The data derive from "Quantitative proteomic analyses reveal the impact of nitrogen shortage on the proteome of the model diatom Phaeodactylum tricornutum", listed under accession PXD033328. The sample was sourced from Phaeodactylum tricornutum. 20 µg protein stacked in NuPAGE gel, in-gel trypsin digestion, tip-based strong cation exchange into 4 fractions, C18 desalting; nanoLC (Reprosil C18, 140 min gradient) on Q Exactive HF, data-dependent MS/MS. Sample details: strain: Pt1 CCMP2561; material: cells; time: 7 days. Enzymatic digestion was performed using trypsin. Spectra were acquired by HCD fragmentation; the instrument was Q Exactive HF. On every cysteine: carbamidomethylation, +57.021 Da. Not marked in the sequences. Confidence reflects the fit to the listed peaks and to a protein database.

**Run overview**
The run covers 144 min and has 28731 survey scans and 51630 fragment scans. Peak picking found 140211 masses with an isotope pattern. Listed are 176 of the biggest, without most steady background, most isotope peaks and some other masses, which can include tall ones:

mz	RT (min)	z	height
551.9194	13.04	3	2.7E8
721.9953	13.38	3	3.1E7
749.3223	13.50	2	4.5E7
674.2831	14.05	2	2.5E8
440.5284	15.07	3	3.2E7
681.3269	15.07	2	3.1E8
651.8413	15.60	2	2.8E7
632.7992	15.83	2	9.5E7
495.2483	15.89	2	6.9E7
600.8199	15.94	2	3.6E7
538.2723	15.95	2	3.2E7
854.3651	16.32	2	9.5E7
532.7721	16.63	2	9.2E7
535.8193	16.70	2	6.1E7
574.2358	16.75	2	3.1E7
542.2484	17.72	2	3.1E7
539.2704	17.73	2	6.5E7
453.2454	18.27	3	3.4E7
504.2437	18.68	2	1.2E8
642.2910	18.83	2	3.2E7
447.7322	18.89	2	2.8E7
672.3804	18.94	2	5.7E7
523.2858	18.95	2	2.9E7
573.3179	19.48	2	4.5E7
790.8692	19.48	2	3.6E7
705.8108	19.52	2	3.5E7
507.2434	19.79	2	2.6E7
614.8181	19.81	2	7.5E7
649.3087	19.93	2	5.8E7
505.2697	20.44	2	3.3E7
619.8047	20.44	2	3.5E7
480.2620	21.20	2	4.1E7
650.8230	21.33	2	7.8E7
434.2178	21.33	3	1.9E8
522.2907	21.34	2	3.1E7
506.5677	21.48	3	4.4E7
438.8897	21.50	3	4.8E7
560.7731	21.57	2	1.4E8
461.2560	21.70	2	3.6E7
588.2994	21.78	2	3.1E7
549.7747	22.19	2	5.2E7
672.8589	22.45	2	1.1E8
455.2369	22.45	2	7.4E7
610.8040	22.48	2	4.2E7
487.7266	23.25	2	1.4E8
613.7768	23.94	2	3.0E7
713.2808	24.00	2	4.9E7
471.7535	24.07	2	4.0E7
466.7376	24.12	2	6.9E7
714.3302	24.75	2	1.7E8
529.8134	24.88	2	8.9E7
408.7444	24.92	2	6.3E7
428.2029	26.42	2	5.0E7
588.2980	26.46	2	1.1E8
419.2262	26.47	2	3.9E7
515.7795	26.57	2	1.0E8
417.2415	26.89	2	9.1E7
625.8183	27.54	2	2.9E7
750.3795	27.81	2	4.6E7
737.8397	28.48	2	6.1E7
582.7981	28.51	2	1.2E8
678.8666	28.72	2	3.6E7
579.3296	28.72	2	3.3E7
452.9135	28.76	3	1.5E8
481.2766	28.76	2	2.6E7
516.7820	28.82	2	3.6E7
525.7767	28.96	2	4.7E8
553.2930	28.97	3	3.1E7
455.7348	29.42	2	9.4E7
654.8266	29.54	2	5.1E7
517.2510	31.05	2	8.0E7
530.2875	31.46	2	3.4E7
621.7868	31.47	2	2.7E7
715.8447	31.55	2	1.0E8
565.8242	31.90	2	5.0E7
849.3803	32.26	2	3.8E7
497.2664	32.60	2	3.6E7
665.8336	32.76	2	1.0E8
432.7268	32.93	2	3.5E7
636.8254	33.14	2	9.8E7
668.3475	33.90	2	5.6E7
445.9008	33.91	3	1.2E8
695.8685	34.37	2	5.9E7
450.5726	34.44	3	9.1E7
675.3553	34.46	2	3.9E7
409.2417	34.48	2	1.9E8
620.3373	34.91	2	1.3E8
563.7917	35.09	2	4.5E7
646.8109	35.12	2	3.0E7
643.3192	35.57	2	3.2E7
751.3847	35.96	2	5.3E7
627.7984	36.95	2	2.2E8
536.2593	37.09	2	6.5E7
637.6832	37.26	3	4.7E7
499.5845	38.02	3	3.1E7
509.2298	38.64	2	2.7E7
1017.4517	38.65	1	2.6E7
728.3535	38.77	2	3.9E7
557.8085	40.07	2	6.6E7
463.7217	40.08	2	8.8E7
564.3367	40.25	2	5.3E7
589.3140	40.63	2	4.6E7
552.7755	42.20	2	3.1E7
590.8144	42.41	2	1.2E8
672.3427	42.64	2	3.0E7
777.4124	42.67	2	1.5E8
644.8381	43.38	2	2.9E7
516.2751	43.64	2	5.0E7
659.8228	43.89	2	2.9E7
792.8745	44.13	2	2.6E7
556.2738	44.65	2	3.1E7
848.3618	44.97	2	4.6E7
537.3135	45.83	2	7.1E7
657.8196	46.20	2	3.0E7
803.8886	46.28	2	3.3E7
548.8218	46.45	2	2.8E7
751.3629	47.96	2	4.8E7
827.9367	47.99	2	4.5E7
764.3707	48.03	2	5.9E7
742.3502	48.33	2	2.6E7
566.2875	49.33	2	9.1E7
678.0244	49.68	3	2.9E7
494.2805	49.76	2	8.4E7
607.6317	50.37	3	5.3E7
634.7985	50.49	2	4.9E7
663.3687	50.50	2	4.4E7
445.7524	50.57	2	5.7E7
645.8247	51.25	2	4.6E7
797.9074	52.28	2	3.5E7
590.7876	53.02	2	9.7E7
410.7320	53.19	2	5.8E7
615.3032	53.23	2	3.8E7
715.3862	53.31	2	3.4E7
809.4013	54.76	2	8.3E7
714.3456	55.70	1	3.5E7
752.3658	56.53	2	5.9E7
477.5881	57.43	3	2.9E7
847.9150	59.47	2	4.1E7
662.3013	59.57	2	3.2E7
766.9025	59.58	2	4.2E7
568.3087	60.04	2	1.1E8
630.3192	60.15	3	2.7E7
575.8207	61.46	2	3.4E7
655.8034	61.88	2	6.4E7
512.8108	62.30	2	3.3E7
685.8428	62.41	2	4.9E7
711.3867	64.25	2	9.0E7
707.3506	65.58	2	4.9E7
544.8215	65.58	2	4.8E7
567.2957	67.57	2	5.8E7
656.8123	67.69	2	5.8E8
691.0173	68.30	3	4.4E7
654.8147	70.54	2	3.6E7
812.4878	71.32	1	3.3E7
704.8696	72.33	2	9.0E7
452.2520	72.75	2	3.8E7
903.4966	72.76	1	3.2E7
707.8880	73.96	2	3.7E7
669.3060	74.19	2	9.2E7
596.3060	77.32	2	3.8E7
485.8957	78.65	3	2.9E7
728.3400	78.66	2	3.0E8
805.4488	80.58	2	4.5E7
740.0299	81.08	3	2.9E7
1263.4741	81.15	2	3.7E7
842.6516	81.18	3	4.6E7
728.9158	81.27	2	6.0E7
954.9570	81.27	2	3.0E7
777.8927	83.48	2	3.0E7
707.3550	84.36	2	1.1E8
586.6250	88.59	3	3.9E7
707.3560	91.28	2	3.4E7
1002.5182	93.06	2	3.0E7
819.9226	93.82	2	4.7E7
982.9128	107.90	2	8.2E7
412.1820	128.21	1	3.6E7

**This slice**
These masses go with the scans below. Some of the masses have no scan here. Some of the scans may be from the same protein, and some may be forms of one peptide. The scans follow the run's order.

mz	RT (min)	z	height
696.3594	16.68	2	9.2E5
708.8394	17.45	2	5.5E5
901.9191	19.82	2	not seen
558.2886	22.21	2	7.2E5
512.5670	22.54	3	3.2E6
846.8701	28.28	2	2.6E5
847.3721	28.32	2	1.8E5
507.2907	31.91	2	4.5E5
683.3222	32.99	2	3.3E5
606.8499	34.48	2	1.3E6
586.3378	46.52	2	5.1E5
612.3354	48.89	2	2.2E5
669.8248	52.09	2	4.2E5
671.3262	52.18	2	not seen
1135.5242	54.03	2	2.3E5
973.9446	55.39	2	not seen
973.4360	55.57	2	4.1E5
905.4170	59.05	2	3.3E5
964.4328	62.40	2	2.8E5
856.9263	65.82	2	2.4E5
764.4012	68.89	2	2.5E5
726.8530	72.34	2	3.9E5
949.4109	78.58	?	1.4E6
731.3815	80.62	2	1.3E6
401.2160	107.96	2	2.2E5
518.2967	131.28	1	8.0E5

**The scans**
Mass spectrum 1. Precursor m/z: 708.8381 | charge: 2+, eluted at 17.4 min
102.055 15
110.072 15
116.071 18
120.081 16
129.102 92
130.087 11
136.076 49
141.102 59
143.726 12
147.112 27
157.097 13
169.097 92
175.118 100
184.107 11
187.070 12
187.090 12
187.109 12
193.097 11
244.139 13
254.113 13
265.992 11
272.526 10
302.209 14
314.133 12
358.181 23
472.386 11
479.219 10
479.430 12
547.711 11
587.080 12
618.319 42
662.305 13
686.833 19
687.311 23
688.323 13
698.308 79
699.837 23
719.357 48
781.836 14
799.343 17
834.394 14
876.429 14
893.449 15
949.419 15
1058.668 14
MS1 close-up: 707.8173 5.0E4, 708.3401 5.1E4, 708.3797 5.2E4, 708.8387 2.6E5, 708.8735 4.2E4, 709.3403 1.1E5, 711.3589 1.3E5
Best match: [Gln->pyro-Glu]-QSLRDDTPASTSR - highly likely, 90%
Protein: Uncharacterized protein (PHATRDRAFT_40158, B7GAM6)
Interpreted peaks: 175.12 (y1), 244.14 (y2-H2O), 314.13 (int(DTP)), 618.32 (y6), 698.31 (b6), 699.84 (prec-H2O²⁺), 834.39 (y8), 949.42 (y9)

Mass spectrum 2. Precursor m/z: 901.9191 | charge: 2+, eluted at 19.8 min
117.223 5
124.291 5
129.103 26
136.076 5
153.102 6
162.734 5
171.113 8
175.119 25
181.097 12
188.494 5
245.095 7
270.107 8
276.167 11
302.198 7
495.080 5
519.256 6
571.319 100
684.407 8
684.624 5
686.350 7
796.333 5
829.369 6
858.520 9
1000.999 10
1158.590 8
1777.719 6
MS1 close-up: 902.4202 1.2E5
Best match: unknown

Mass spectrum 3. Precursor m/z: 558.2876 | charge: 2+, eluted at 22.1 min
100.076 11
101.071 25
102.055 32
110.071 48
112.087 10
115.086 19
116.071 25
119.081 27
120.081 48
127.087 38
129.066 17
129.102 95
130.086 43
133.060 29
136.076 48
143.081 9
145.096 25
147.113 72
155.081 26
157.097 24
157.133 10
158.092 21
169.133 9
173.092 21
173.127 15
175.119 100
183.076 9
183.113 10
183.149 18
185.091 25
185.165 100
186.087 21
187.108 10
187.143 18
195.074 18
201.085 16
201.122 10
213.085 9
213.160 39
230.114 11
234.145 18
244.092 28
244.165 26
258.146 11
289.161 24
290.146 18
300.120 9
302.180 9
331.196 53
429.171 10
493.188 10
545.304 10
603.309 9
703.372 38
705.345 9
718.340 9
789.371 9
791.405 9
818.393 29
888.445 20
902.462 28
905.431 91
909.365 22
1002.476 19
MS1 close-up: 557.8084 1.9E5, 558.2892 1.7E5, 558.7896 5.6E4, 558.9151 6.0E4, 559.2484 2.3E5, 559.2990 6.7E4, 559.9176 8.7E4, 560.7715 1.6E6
Best match: LPSDSALQER - almost certain, 99%
Protein: Uncharacterized protein (PTTT1_LOCUS36256, A0A8J9T8I1)
Interpreted peaks: 101.07 (imm Q), 102.06 (imm E), 112.09 (imm R-NH3), 158.09 (y1-NH3), 175.12 (y1), 183.15 (a2), 545.30 (y4), 703.37 (y6), 818.39 (y7), 905.43 (y8), 1002.48 (y9)

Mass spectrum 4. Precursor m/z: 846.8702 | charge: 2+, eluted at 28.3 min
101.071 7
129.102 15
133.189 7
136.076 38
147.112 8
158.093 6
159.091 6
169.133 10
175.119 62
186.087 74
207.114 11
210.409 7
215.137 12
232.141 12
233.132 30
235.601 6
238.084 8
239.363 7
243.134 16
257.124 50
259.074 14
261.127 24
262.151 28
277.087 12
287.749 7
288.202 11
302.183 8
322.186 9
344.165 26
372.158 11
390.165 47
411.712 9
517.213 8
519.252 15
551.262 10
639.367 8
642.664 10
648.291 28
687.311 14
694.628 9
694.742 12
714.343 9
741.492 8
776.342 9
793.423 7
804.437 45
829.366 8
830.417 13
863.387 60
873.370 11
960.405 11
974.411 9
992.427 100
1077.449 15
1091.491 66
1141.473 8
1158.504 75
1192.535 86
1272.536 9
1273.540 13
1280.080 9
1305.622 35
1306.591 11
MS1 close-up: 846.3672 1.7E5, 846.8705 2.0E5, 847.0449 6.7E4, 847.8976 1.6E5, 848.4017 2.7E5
Best match: GQAYNPTSGEYYADR picked at isotope +1 - almost certain, 98%
Protein: Plastid lipid-associated protein/fibrillin conserved domain-containing protein (PHATRDRAFT_46172, B7G0A5)
Interpreted peaks: 101.07 (imm Q), 136.08 (imm Y), 158.09 (a2), 175.12 (y1), 186.09 (b2), 257.12 (b3), 687.31 (y5), 873.37 (y7), 960.41 (y8), 1141.47 (y10-NH3), 1158.50 (y10), 1272.54 (y11), 1273.54 (y11 iso1)

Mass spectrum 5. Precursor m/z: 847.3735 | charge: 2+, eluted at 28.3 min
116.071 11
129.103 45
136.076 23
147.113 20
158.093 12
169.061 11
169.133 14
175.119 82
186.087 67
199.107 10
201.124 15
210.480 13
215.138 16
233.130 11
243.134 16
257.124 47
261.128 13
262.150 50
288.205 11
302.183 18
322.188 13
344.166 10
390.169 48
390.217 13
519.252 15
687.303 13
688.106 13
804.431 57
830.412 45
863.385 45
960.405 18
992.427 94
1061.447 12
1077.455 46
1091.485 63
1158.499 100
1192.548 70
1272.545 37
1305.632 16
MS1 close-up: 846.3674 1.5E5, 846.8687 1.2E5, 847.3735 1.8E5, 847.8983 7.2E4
Best match: GQAYNPTSGEYYADR picked at isotope +2 - almost certain, 99%
Protein: Plastid lipid-associated protein/fibrillin conserved domain-containing protein (PHATRDRAFT_46172, B7G0A5)
Interpreted peaks: 136.08 (imm Y), 158.09 (a2), 169.06 (b2-NH3), 175.12 (y1), 186.09 (b2), 257.12 (b3), 687.30 (y5), 960.41 (y8), 1061.45 (y9), 1158.50 (y10), 1272.55 (y11)

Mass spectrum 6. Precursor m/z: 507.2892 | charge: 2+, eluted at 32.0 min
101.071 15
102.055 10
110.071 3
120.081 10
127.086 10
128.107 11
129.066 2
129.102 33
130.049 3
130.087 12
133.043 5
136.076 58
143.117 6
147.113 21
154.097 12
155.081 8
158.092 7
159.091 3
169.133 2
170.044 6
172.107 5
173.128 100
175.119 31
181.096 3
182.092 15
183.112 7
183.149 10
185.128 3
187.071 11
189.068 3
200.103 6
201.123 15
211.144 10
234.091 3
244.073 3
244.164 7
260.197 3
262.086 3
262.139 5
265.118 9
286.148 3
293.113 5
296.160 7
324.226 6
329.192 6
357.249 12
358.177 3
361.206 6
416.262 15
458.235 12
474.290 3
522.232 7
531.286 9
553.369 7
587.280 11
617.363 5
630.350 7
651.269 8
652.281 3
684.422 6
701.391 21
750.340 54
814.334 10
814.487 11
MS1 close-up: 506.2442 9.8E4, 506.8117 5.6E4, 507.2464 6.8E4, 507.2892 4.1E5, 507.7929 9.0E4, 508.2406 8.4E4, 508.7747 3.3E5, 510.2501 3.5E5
Best match: QAIAVDLQR - almost certain, 99%
Protein: Aminotransferase class I/classII large domain-containing protein (PHATRDRAFT_bd870, B7S3W8)
Interpreted peaks: 101.07 (a1), 158.09 (y1-NH3), 172.11 (a2), 175.12 (y1), 182.09 (b2-H2O), 200.10 (b2), 286.15 (y2-NH3), 296.16 (b3-NH3), 416.26 (y3), 531.29 (y4), 630.35 (y5), 701.39 (y6), 814.49 (y7)

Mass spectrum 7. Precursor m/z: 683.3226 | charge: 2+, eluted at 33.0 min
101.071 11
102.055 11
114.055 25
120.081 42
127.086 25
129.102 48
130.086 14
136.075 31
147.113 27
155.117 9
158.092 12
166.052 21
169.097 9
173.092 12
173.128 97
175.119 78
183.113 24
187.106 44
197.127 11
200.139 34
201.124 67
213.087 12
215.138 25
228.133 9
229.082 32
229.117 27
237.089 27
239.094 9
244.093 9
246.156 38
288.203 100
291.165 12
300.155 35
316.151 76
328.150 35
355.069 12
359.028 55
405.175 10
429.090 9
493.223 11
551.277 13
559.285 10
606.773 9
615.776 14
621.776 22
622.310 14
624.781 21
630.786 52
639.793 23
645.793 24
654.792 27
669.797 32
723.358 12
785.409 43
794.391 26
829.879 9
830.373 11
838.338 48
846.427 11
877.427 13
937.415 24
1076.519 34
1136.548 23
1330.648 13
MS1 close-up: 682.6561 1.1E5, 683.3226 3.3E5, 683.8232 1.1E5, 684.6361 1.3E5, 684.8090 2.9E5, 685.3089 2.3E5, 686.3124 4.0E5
Best match: SLDLVSEESDSGK - almost certain, 99%
Protein: Plastid lipid-associated protein/fibrillin conserved domain-containing protein (PHATRDRAFT_46172, B7G0A5)
Interpreted peaks: 102.06 (imm E), 129.10 (y1-H2O), 130.09 (y1-NH3), 147.11 (y1), 173.13 (a2), 183.11 (b2-H2O), 187.11 (y2-NH3), 201.12 (b2), 291.17 (y3), 316.15 (b3), 493.22 (y5), 838.34 (y8), 937.42 (y9)

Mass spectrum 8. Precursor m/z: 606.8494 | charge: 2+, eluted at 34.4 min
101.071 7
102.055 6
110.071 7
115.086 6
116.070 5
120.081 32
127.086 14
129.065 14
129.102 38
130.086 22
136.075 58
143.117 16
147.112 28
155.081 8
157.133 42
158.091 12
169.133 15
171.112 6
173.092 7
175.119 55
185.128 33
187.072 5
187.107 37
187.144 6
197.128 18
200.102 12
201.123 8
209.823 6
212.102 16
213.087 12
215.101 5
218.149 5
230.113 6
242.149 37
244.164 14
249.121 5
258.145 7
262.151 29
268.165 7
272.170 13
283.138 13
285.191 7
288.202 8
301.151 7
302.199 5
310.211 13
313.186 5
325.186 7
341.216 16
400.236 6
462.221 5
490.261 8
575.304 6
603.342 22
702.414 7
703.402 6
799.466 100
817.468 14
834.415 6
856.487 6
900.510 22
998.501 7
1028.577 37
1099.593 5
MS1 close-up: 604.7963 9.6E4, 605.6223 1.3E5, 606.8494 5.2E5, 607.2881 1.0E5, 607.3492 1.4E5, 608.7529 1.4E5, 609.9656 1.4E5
Best match: LAGATPVIVESR - almost certain, 99%
Protein: Aminotransferase class I/classII large domain-containing protein (PHATRDRAFT_bd870, B7S3W8)
Interpreted peaks: 101.07 (int(AG-CO)), 102.06 (imm E), 129.07 (int(AG)), 155.08 (int(AT-H2O)), 157.13 (a2), 158.09 (y1-NH3), 169.13 (int(PV-CO)), 173.09 (int(AT)), 175.12 (y1), 185.13 (b2), 197.13 (int(PV)), 200.10 (int(AGA)), 212.10 (int(GAT-H2O)), 230.11 (int(GAT)), 242.15 (b3), 262.15 (y2), 285.19 (a4), 301.15 (int(AGAT)), 310.21 (int(PVI)), 313.19 (b4), 400.24 (y7²⁺), 490.26 (y4), 603.34 (y5), 702.41 (y6), 799.47 (y7), 900.51 (y8), 1028.58 (y10)

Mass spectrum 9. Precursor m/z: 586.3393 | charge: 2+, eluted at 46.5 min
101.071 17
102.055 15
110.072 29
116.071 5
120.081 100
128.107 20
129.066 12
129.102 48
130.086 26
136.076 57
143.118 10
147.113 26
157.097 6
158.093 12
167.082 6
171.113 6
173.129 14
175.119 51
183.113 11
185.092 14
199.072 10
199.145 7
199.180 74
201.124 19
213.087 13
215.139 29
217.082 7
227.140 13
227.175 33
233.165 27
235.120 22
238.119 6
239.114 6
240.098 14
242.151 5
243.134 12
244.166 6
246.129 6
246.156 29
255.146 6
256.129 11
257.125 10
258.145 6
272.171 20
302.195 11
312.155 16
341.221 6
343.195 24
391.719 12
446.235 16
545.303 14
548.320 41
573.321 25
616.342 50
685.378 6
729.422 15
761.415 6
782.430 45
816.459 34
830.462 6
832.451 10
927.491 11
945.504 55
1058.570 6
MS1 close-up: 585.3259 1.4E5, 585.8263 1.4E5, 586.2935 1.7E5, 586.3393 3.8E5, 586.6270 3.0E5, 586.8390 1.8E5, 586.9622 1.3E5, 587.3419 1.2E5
Best match: ILESIAVAEAR - almost certain, 99%
Protein: Uncharacterized protein (PHATRDRAFT_49962, B7GCG2)
Interpreted peaks: 102.06 (imm E), 158.09 (y1-NH3), 175.12 (y1), 199.18 (a2), 227.18 (b2), 242.15 (int(AVA)), 246.16 (y2), 446.24 (y4), 545.30 (y5), 616.34 (y6), 729.42 (y7), 816.46 (y8), 927.49 (y9-H2O), 945.50 (y9), 1058.57 (y10)

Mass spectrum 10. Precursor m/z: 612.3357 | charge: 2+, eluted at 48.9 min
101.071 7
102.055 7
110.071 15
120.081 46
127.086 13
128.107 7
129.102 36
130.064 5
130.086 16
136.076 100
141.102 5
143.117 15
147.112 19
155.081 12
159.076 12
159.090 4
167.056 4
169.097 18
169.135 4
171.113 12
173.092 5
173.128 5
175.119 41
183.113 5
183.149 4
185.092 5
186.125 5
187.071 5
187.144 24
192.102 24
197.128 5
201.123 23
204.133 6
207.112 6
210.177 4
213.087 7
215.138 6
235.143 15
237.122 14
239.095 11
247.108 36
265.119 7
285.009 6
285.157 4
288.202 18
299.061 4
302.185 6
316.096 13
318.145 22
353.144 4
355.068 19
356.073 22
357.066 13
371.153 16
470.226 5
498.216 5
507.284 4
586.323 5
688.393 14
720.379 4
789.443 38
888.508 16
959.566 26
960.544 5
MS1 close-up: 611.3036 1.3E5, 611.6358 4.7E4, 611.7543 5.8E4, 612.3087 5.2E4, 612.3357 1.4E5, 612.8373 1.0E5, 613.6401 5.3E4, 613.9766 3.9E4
Best match: YTAVTGTLELR - almost certain, 99%
Protein: Aminotransferase class I/classII large domain-containing protein (PHATRDRAFT_bd870, B7S3W8)
Interpreted peaks: 102.06 (imm E), 136.08 (imm Y), 175.12 (y1), 237.12 (a2), 247.11 (b2-H2O), 265.12 (b2), 288.20 (y2), 318.15 (b3-H2O), 688.39 (y6), 789.44 (y7), 888.51 (y8), 959.57 (y9)

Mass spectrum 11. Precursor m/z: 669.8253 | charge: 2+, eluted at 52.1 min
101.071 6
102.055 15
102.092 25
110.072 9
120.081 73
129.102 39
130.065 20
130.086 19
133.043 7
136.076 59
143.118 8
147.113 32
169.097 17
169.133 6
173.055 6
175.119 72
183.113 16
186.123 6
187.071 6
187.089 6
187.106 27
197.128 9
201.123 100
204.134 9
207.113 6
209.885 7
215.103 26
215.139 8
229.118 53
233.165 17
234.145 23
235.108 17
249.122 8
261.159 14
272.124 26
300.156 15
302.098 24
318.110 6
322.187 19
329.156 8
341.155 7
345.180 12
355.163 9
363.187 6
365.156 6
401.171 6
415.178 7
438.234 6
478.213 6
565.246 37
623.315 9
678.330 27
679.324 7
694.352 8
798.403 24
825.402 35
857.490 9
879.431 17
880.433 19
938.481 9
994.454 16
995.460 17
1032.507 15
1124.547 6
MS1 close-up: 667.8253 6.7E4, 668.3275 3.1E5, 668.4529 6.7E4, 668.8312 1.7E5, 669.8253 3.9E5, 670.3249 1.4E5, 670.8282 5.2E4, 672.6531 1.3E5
Best match: VDGELFLSDESK - almost certain, 99%
Protein: Ras-related GTP-binding protein (PHATRDRAFT_14103, B7G3E2)
Interpreted peaks: 102.06 (imm E), 120.08 (imm F), 129.10 (y1-H2O), 130.09 (y1-NH3), 147.11 (y1), 187.11 (a2), 215.10 (b2), 234.15 (y2), 272.12 (b3), 300.16 (int(GEL)), 302.10 (int(DGE)), 345.18 (y3-H2O), 363.19 (y3), 401.17 (b4), 478.21 (y4), 565.25 (y5), 678.33 (y6), 825.40 (y7), 938.48 (y8), 1124.55 (y10)

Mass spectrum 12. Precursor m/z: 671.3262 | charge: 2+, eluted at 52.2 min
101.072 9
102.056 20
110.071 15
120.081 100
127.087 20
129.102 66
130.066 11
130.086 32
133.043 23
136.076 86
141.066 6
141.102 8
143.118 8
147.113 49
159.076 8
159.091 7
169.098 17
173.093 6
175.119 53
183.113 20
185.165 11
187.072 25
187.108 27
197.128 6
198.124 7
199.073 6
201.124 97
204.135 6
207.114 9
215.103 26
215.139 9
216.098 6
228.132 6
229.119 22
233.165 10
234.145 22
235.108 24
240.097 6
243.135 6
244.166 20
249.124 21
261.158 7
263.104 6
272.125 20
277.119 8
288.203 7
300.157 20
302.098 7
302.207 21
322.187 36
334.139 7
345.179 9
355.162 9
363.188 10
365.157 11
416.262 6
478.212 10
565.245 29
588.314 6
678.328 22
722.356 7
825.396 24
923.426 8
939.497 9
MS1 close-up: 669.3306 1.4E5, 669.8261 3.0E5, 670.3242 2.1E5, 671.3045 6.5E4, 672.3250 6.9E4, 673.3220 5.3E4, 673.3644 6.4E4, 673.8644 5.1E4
Best match: VDGELFLSDESK picked at isotope +3 - almost certain, 99%
Protein: Ras-related GTP-binding protein (PHATRDRAFT_14103, B7G3E2)
Interpreted peaks: 102.06 (imm E), 120.08 (imm F), 129.10 (y1-H2O), 130.09 (y1-NH3), 147.11 (y1), 187.11 (a2), 215.10 (b2), 234.15 (y2), 272.13 (b3), 300.16 (int(GEL)), 302.10 (int(DGE)), 345.18 (y3-H2O), 363.19 (y3), 478.21 (y4), 565.25 (y5), 678.33 (y6), 825.40 (y7)

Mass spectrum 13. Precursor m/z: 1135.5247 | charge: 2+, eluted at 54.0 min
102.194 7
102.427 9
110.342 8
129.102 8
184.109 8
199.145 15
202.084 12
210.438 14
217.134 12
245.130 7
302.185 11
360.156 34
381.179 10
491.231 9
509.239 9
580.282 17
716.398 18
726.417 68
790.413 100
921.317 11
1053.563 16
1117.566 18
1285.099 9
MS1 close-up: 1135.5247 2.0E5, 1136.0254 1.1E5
Best match: SNPFDM[Oxidation]GSTTVGGNVPLAQM[Oxidation]SK - highly likely, 90%
Protein: Uncharacterized protein (PHATRDRAFT_40158, B7GAM6)
Interpreted peaks: 129.10 (y1-H2O), 202.08 (b2), 217.13 (int(PF-CO)), 245.13 (int(PF)), 360.16 (int(PFD)), 381.18 (y3), 491.23 (y4-H2O), 509.24 (y4), 580.28 (y5), 726.42 (y7-CH4SO), 790.41 (y7), 1053.56 (y11-CH4SO), 1117.57 (y11)

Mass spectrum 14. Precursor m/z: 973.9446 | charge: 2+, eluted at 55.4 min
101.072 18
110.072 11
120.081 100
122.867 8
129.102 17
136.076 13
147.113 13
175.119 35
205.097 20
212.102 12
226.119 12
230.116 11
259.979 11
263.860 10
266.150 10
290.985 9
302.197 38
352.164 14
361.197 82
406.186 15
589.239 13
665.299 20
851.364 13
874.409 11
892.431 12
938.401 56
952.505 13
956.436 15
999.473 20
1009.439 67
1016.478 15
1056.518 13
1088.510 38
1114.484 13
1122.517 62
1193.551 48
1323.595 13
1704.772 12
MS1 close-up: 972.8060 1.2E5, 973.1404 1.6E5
Best match: FGFANSEALASGETGTACR picked at isotope +1 - highly likely, 95%
Protein: Uncharacterized protein (PHATRDRAFT_40158, B7GAM6)
Interpreted peaks: 120.08 (imm F), 175.12 (y1), 205.10 (b2), 352.16 (b3), 406.19 (y3), 665.30 (y6), 851.36 (y8), 938.40 (y9), 1009.44 (y10), 1122.52 (y11), 1193.55 (y12)

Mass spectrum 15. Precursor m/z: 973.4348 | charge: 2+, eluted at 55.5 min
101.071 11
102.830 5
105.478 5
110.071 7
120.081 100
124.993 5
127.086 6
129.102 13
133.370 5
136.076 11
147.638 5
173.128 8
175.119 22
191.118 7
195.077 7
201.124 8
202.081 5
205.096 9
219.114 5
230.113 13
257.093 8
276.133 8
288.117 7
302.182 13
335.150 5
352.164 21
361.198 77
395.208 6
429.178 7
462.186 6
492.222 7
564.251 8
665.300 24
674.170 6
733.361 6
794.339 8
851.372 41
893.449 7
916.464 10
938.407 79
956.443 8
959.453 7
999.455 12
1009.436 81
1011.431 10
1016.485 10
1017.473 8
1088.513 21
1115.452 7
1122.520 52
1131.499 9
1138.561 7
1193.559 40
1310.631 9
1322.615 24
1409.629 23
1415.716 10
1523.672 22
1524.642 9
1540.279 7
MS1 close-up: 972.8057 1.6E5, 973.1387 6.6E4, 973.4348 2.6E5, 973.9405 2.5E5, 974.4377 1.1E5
Best match: FGFANSEALASGETGTACR - almost certain, 99%
Protein: Uncharacterized protein (PHATRDRAFT_40158, B7GAM6)
Interpreted peaks: 120.08 (imm F), 175.12 (y1), 191.12 (int(FA-CO)), 202.08 (int(NS)), 205.10 (b2), 219.11 (int(FA)), 230.11 (int(GTA)), 276.13 (int(GFA)), 288.12 (int(SEA)), 335.15 (y2), 352.16 (b3), 564.25 (y5), 665.30 (y6), 794.34 (y7), 851.37 (y8), 938.41 (y9), 1009.44 (y10), 1122.52 (y11), 1193.56 (y12), 1322.62 (y13), 1409.63 (y14), 1523.67 (y15)

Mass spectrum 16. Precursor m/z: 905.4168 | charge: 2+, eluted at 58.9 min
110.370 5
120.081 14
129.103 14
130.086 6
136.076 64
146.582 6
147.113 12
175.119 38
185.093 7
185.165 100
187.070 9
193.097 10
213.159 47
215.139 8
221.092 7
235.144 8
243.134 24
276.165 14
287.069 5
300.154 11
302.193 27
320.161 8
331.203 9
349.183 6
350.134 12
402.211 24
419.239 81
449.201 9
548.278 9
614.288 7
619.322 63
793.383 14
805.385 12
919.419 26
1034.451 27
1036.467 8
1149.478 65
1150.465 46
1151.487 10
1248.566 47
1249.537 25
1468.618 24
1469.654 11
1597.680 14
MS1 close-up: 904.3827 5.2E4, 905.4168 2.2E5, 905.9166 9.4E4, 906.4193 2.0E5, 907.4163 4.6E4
Best match: VLEGYVDDNADAEPFR - almost certain, 99%
Protein: Uncharacterized protein (PHATRDRAFT_49962, B7GCG2)
Interpreted peaks: 120.08 (imm F), 136.08 (imm Y), 175.12 (y1), 185.17 (a2), 187.07 (int(EG)), 193.10 (int(GY-CO)), 213.16 (b2), 215.14 (int(LE-CO)), 221.09 (int(GY)), 243.13 (int(LE)), 300.15 (int(LEG)), 320.16 (int(GYV)), 350.13 (int(EGY)), 402.21 (y3-NH3), 419.24 (y3), 449.20 (int(EGYV)), 548.28 (y4), 619.32 (y5), 805.39 (y7), 919.42 (y8), 1034.45 (y9), 1149.48 (y10), 1248.57 (y11), 1468.62 (y13), 1597.68 (y14)

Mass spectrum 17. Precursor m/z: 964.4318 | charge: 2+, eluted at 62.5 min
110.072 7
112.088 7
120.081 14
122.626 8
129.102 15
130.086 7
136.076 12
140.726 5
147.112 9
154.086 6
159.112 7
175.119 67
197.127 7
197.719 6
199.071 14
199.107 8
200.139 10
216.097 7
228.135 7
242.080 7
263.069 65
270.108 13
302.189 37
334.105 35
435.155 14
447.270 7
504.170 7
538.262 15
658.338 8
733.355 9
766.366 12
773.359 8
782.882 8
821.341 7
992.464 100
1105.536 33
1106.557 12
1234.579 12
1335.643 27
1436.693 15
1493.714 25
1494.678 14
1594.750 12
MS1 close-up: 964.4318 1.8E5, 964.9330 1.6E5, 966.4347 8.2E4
Best match: M[Oxidation]DATGTTELPEVEFTDR - almost certain, 99%
Protein: Aminomethyltransferase folate-binding domain-containing protein (PTTT1_LOCUS54997, A0A8J9T8A0)
Interpreted peaks: 112.09 (imm R-NH3), 120.08 (imm F), 175.12 (y1), 199.07 (b2-CH4SO), 263.07 (b2), 270.11 (b3-CH4SO), 334.11 (b3), 435.16 (b4), 538.26 (y4), 766.37 (y6), 992.46 (y8), 1105.54 (y9), 1234.58 (y10), 1335.64 (y11), 1436.69 (y12), 1493.71 (y13), 1594.75 (y14)

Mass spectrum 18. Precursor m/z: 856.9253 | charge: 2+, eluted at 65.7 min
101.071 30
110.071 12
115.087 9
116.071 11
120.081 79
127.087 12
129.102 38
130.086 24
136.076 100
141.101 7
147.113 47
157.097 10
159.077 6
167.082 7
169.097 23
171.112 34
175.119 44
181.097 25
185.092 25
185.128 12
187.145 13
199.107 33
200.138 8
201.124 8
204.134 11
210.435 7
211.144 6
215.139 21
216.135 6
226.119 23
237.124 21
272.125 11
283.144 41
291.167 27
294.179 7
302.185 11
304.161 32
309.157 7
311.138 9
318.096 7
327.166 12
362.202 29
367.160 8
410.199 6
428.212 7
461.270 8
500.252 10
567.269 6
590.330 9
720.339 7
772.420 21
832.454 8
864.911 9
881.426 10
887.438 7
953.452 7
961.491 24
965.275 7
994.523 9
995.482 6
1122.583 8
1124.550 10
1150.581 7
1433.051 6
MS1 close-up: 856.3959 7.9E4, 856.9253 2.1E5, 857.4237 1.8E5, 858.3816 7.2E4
Best match: TPQTYQIDFSAVASGK - almost certain, 99%
Protein: Uncharacterized protein (PHATRDRAFT_40158, B7GAM6)
Interpreted peaks: 101.07 (imm Q), 120.08 (imm F), 129.10 (y1-H2O), 130.09 (y1-NH3), 136.08 (imm Y), 147.11 (y1), 159.08 (int(SA)), 171.11 (a2), 181.10 (b2-H2O), 199.11 (b2), 204.13 (y2), 226.12 (int(PQ)), 291.17 (y3), 309.16 (b3-H2O), 327.17 (b3), 362.20 (y4), 410.20 (b4-H2O), 428.21 (b4), 461.27 (y5), 881.43 (y9), 994.52 (y10), 1122.58 (y11)

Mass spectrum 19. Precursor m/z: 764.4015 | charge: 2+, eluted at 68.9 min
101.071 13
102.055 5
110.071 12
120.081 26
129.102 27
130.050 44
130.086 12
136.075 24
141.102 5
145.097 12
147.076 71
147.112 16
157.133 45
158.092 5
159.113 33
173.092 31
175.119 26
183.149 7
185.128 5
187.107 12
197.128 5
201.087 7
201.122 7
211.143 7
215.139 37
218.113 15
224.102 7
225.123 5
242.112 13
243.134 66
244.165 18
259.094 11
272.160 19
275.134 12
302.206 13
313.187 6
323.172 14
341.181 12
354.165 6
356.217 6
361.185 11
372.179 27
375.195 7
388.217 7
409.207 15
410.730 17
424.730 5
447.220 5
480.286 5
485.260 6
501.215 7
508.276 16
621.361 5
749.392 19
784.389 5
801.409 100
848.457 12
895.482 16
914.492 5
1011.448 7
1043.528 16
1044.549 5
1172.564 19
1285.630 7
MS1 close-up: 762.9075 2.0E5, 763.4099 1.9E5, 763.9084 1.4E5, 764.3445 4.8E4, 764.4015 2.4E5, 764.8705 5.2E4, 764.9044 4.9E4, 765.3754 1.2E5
Best match: IEIEEIPLTEGER - almost certain, 99%
Protein: Aminomethyltransferase folate-binding domain-containing protein (PTTT1_LOCUS54997, A0A8J9T8A0)
Interpreted peaks: 102.06 (imm E), 158.09 (y1-NH3), 175.12 (y1), 215.14 (a2), 225.12 (b2-H2O), 243.13 (b2), 354.17 (int(EIE-H2O)), 356.22 (b3), 361.19 (y3), 372.18 (int(EIE)), 485.26 (b4), 784.39 (y7-NH3), 801.41 (y7), 914.49 (y8), 1043.53 (y9), 1172.56 (y10)

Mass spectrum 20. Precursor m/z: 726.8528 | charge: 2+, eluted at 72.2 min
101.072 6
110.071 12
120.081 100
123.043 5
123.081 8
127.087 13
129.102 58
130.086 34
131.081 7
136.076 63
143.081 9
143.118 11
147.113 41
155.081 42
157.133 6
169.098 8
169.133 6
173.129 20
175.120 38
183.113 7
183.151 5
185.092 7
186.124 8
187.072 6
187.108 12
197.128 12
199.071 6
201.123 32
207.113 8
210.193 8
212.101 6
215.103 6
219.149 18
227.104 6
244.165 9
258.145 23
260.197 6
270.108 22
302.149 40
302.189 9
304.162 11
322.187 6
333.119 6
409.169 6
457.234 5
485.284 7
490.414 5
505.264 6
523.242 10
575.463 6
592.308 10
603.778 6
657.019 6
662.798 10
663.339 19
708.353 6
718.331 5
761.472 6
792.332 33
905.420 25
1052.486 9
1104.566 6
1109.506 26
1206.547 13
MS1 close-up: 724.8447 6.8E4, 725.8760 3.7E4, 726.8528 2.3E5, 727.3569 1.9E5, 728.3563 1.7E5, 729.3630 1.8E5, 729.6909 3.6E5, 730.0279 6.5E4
Best match: VFPGFLTEEEER - highly likely, 95%
Protein: Small ribosomal subunit protein mS33 (PHATRDRAFT_49627, B7GB96)
Interpreted peaks: 120.08 (imm F), 175.12 (y1), 219.15 (a2), 302.15 (int(FPG)), 304.16 (y2), 603.78 (y10²⁺), 718.33 (prec-NH3²⁺), 792.33 (y6), 905.42 (y7), 1052.49 (y8), 1109.51 (y9), 1206.55 (y10)

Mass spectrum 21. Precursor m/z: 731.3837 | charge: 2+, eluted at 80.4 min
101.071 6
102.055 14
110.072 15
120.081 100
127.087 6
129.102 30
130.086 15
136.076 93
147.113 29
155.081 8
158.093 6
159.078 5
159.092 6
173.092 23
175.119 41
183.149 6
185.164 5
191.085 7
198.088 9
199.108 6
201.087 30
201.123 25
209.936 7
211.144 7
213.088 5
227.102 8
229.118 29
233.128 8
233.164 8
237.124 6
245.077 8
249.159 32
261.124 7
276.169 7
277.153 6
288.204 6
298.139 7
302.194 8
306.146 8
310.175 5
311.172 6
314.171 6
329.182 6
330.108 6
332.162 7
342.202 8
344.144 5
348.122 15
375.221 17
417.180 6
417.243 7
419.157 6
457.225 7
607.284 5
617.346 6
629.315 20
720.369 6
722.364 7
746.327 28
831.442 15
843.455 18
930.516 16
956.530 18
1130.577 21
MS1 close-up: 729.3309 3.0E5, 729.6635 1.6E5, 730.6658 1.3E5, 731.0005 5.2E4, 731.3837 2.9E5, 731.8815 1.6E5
Best match: AETGFLLTPDELR - almost certain, 99%
Protein: Aminotransferase class I/classII large domain-containing protein (PHATRDRAFT_bd870, B7S3W8)
Interpreted peaks: 102.06 (imm E), 120.08 (imm F), 158.09 (y1-NH3), 173.09 (a2), 175.12 (y1), 201.09 (b2), 288.20 (y2), 306.15 (int(TGF)), 417.24 (y3), 629.32 (y5), 722.36 (prec-H2O²⁺), 843.46 (y7), 956.53 (y8)

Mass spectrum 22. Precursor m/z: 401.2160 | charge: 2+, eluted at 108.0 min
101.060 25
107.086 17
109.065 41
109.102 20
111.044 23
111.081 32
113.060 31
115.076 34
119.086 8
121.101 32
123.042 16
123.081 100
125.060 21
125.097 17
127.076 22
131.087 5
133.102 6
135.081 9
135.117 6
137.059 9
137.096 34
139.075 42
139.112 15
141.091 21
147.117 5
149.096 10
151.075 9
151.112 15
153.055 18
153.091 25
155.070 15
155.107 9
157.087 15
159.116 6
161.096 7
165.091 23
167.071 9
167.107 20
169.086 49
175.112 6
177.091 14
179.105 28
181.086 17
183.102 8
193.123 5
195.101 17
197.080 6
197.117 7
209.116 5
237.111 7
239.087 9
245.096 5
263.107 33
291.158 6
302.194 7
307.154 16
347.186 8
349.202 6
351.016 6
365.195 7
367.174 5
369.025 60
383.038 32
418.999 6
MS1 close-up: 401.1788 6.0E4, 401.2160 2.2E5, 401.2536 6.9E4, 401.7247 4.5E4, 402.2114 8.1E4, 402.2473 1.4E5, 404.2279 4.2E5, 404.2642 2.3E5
Best match: no reliable match

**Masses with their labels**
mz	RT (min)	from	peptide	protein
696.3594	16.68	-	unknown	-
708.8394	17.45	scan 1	[Gln->pyro-Glu]-QSLRDDTPASTSR	Uncharacterized protein (B7GAM6)
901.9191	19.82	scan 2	unknown	-
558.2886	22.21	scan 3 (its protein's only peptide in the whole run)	LPSDSALQER	Uncharacterized protein (A0A8J9T8I1) (rests on one peptide)
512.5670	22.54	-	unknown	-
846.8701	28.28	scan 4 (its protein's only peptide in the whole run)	GQAYNPTSGEYYADR picked at isotope +1	Plastid lipid-associated protein/fibrillin conserved domain-containing protein (B7G0A5) (rests on one peptide)
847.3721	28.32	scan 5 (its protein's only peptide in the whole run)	GQAYNPTSGEYYADR picked at isotope +2	Plastid lipid-associated protein/fibrillin conserved domain-containing protein (B7G0A5) (rests on one peptide)
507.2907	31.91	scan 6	QAIAVDLQR	Aminotransferase class I/classII large domain-containing protein (B7S3W8)
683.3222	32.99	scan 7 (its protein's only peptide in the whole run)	SLDLVSEESDSGK	Plastid lipid-associated protein/fibrillin conserved domain-containing protein (B7G0A5) (rests on one peptide)
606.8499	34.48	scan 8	LAGATPVIVESR	Aminotransferase class I/classII large domain-containing protein (B7S3W8)
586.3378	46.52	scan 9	ILESIAVAEAR	Uncharacterized protein (B7GCG2)
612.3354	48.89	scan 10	YTAVTGTLELR	Aminotransferase class I/classII large domain-containing protein (B7S3W8)
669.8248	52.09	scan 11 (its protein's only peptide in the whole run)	VDGELFLSDESK	Ras-related GTP-binding protein (B7G3E2) (rests on one peptide)
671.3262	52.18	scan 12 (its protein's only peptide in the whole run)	VDGELFLSDESK picked at isotope +3	Ras-related GTP-binding protein (B7G3E2) (rests on one peptide)
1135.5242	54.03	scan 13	SNPFDM[Oxidation]GSTTVGGNVPLAQM[Oxidation]SK	Uncharacterized protein (B7GAM6)
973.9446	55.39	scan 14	FGFANSEALASGETGTACR picked at isotope +1	Uncharacterized protein (B7GAM6)
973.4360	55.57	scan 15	FGFANSEALASGETGTACR	Uncharacterized protein (B7GAM6)
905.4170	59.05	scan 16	VLEGYVDDNADAEPFR	Uncharacterized protein (B7GCG2)
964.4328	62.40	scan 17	M[Oxidation]DATGTTELPEVEFTDR	Aminomethyltransferase folate-binding domain-containing protein (A0A8J9T8A0)
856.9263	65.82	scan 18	TPQTYQIDFSAVASGK	Uncharacterized protein (B7GAM6)
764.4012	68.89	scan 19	IEIEEIPLTEGER	Aminomethyltransferase folate-binding domain-containing protein (A0A8J9T8A0)
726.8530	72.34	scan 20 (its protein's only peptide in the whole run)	VFPGFLTEEEER	Small ribosomal subunit protein mS33 (B7GB96) (rests on one peptide)
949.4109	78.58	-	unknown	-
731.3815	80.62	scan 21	AETGFLLTPDELR	Aminotransferase class I/classII large domain-containing protein (B7S3W8)
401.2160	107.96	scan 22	unknown	-
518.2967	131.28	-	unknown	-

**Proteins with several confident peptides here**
- Scans 1, 13, 14, 15 and 18: 4 peptides of Uncharacterized protein (PHATRDRAFT_40158, B7GAM6). These scans cover residues 12-27, 40-58, 199-211 and 491-512 of its 643 residues.
- Scans 4, 5 and 7: 2 peptides of Plastid lipid-associated protein/fibrillin conserved domain-containing protein (PHATRDRAFT_46172, B7G0A5). These scans cover residues 85-99 and 322-334 of its 334 residues.
- Scans 6, 8, 10 and 21: 4 peptides of Aminotransferase class I/classII large domain-containing protein (PHATRDRAFT_bd870, B7S3W8). These scans cover residues 127-146 and 198-222 of its 457 residues.
- Scans 9 and 16: 2 peptides of Uncharacterized protein (PHATRDRAFT_49962, B7GCG2). These scans cover residues 33-48 and 256-266 of its 288 residues.
- Scans 17 and 19: 2 peptides of Aminomethyltransferase folate-binding domain-containing protein (PTTT1_LOCUS54997, A0A8J9T8A0). These scans cover residues 81-97 and 501-513 of its 516 residues.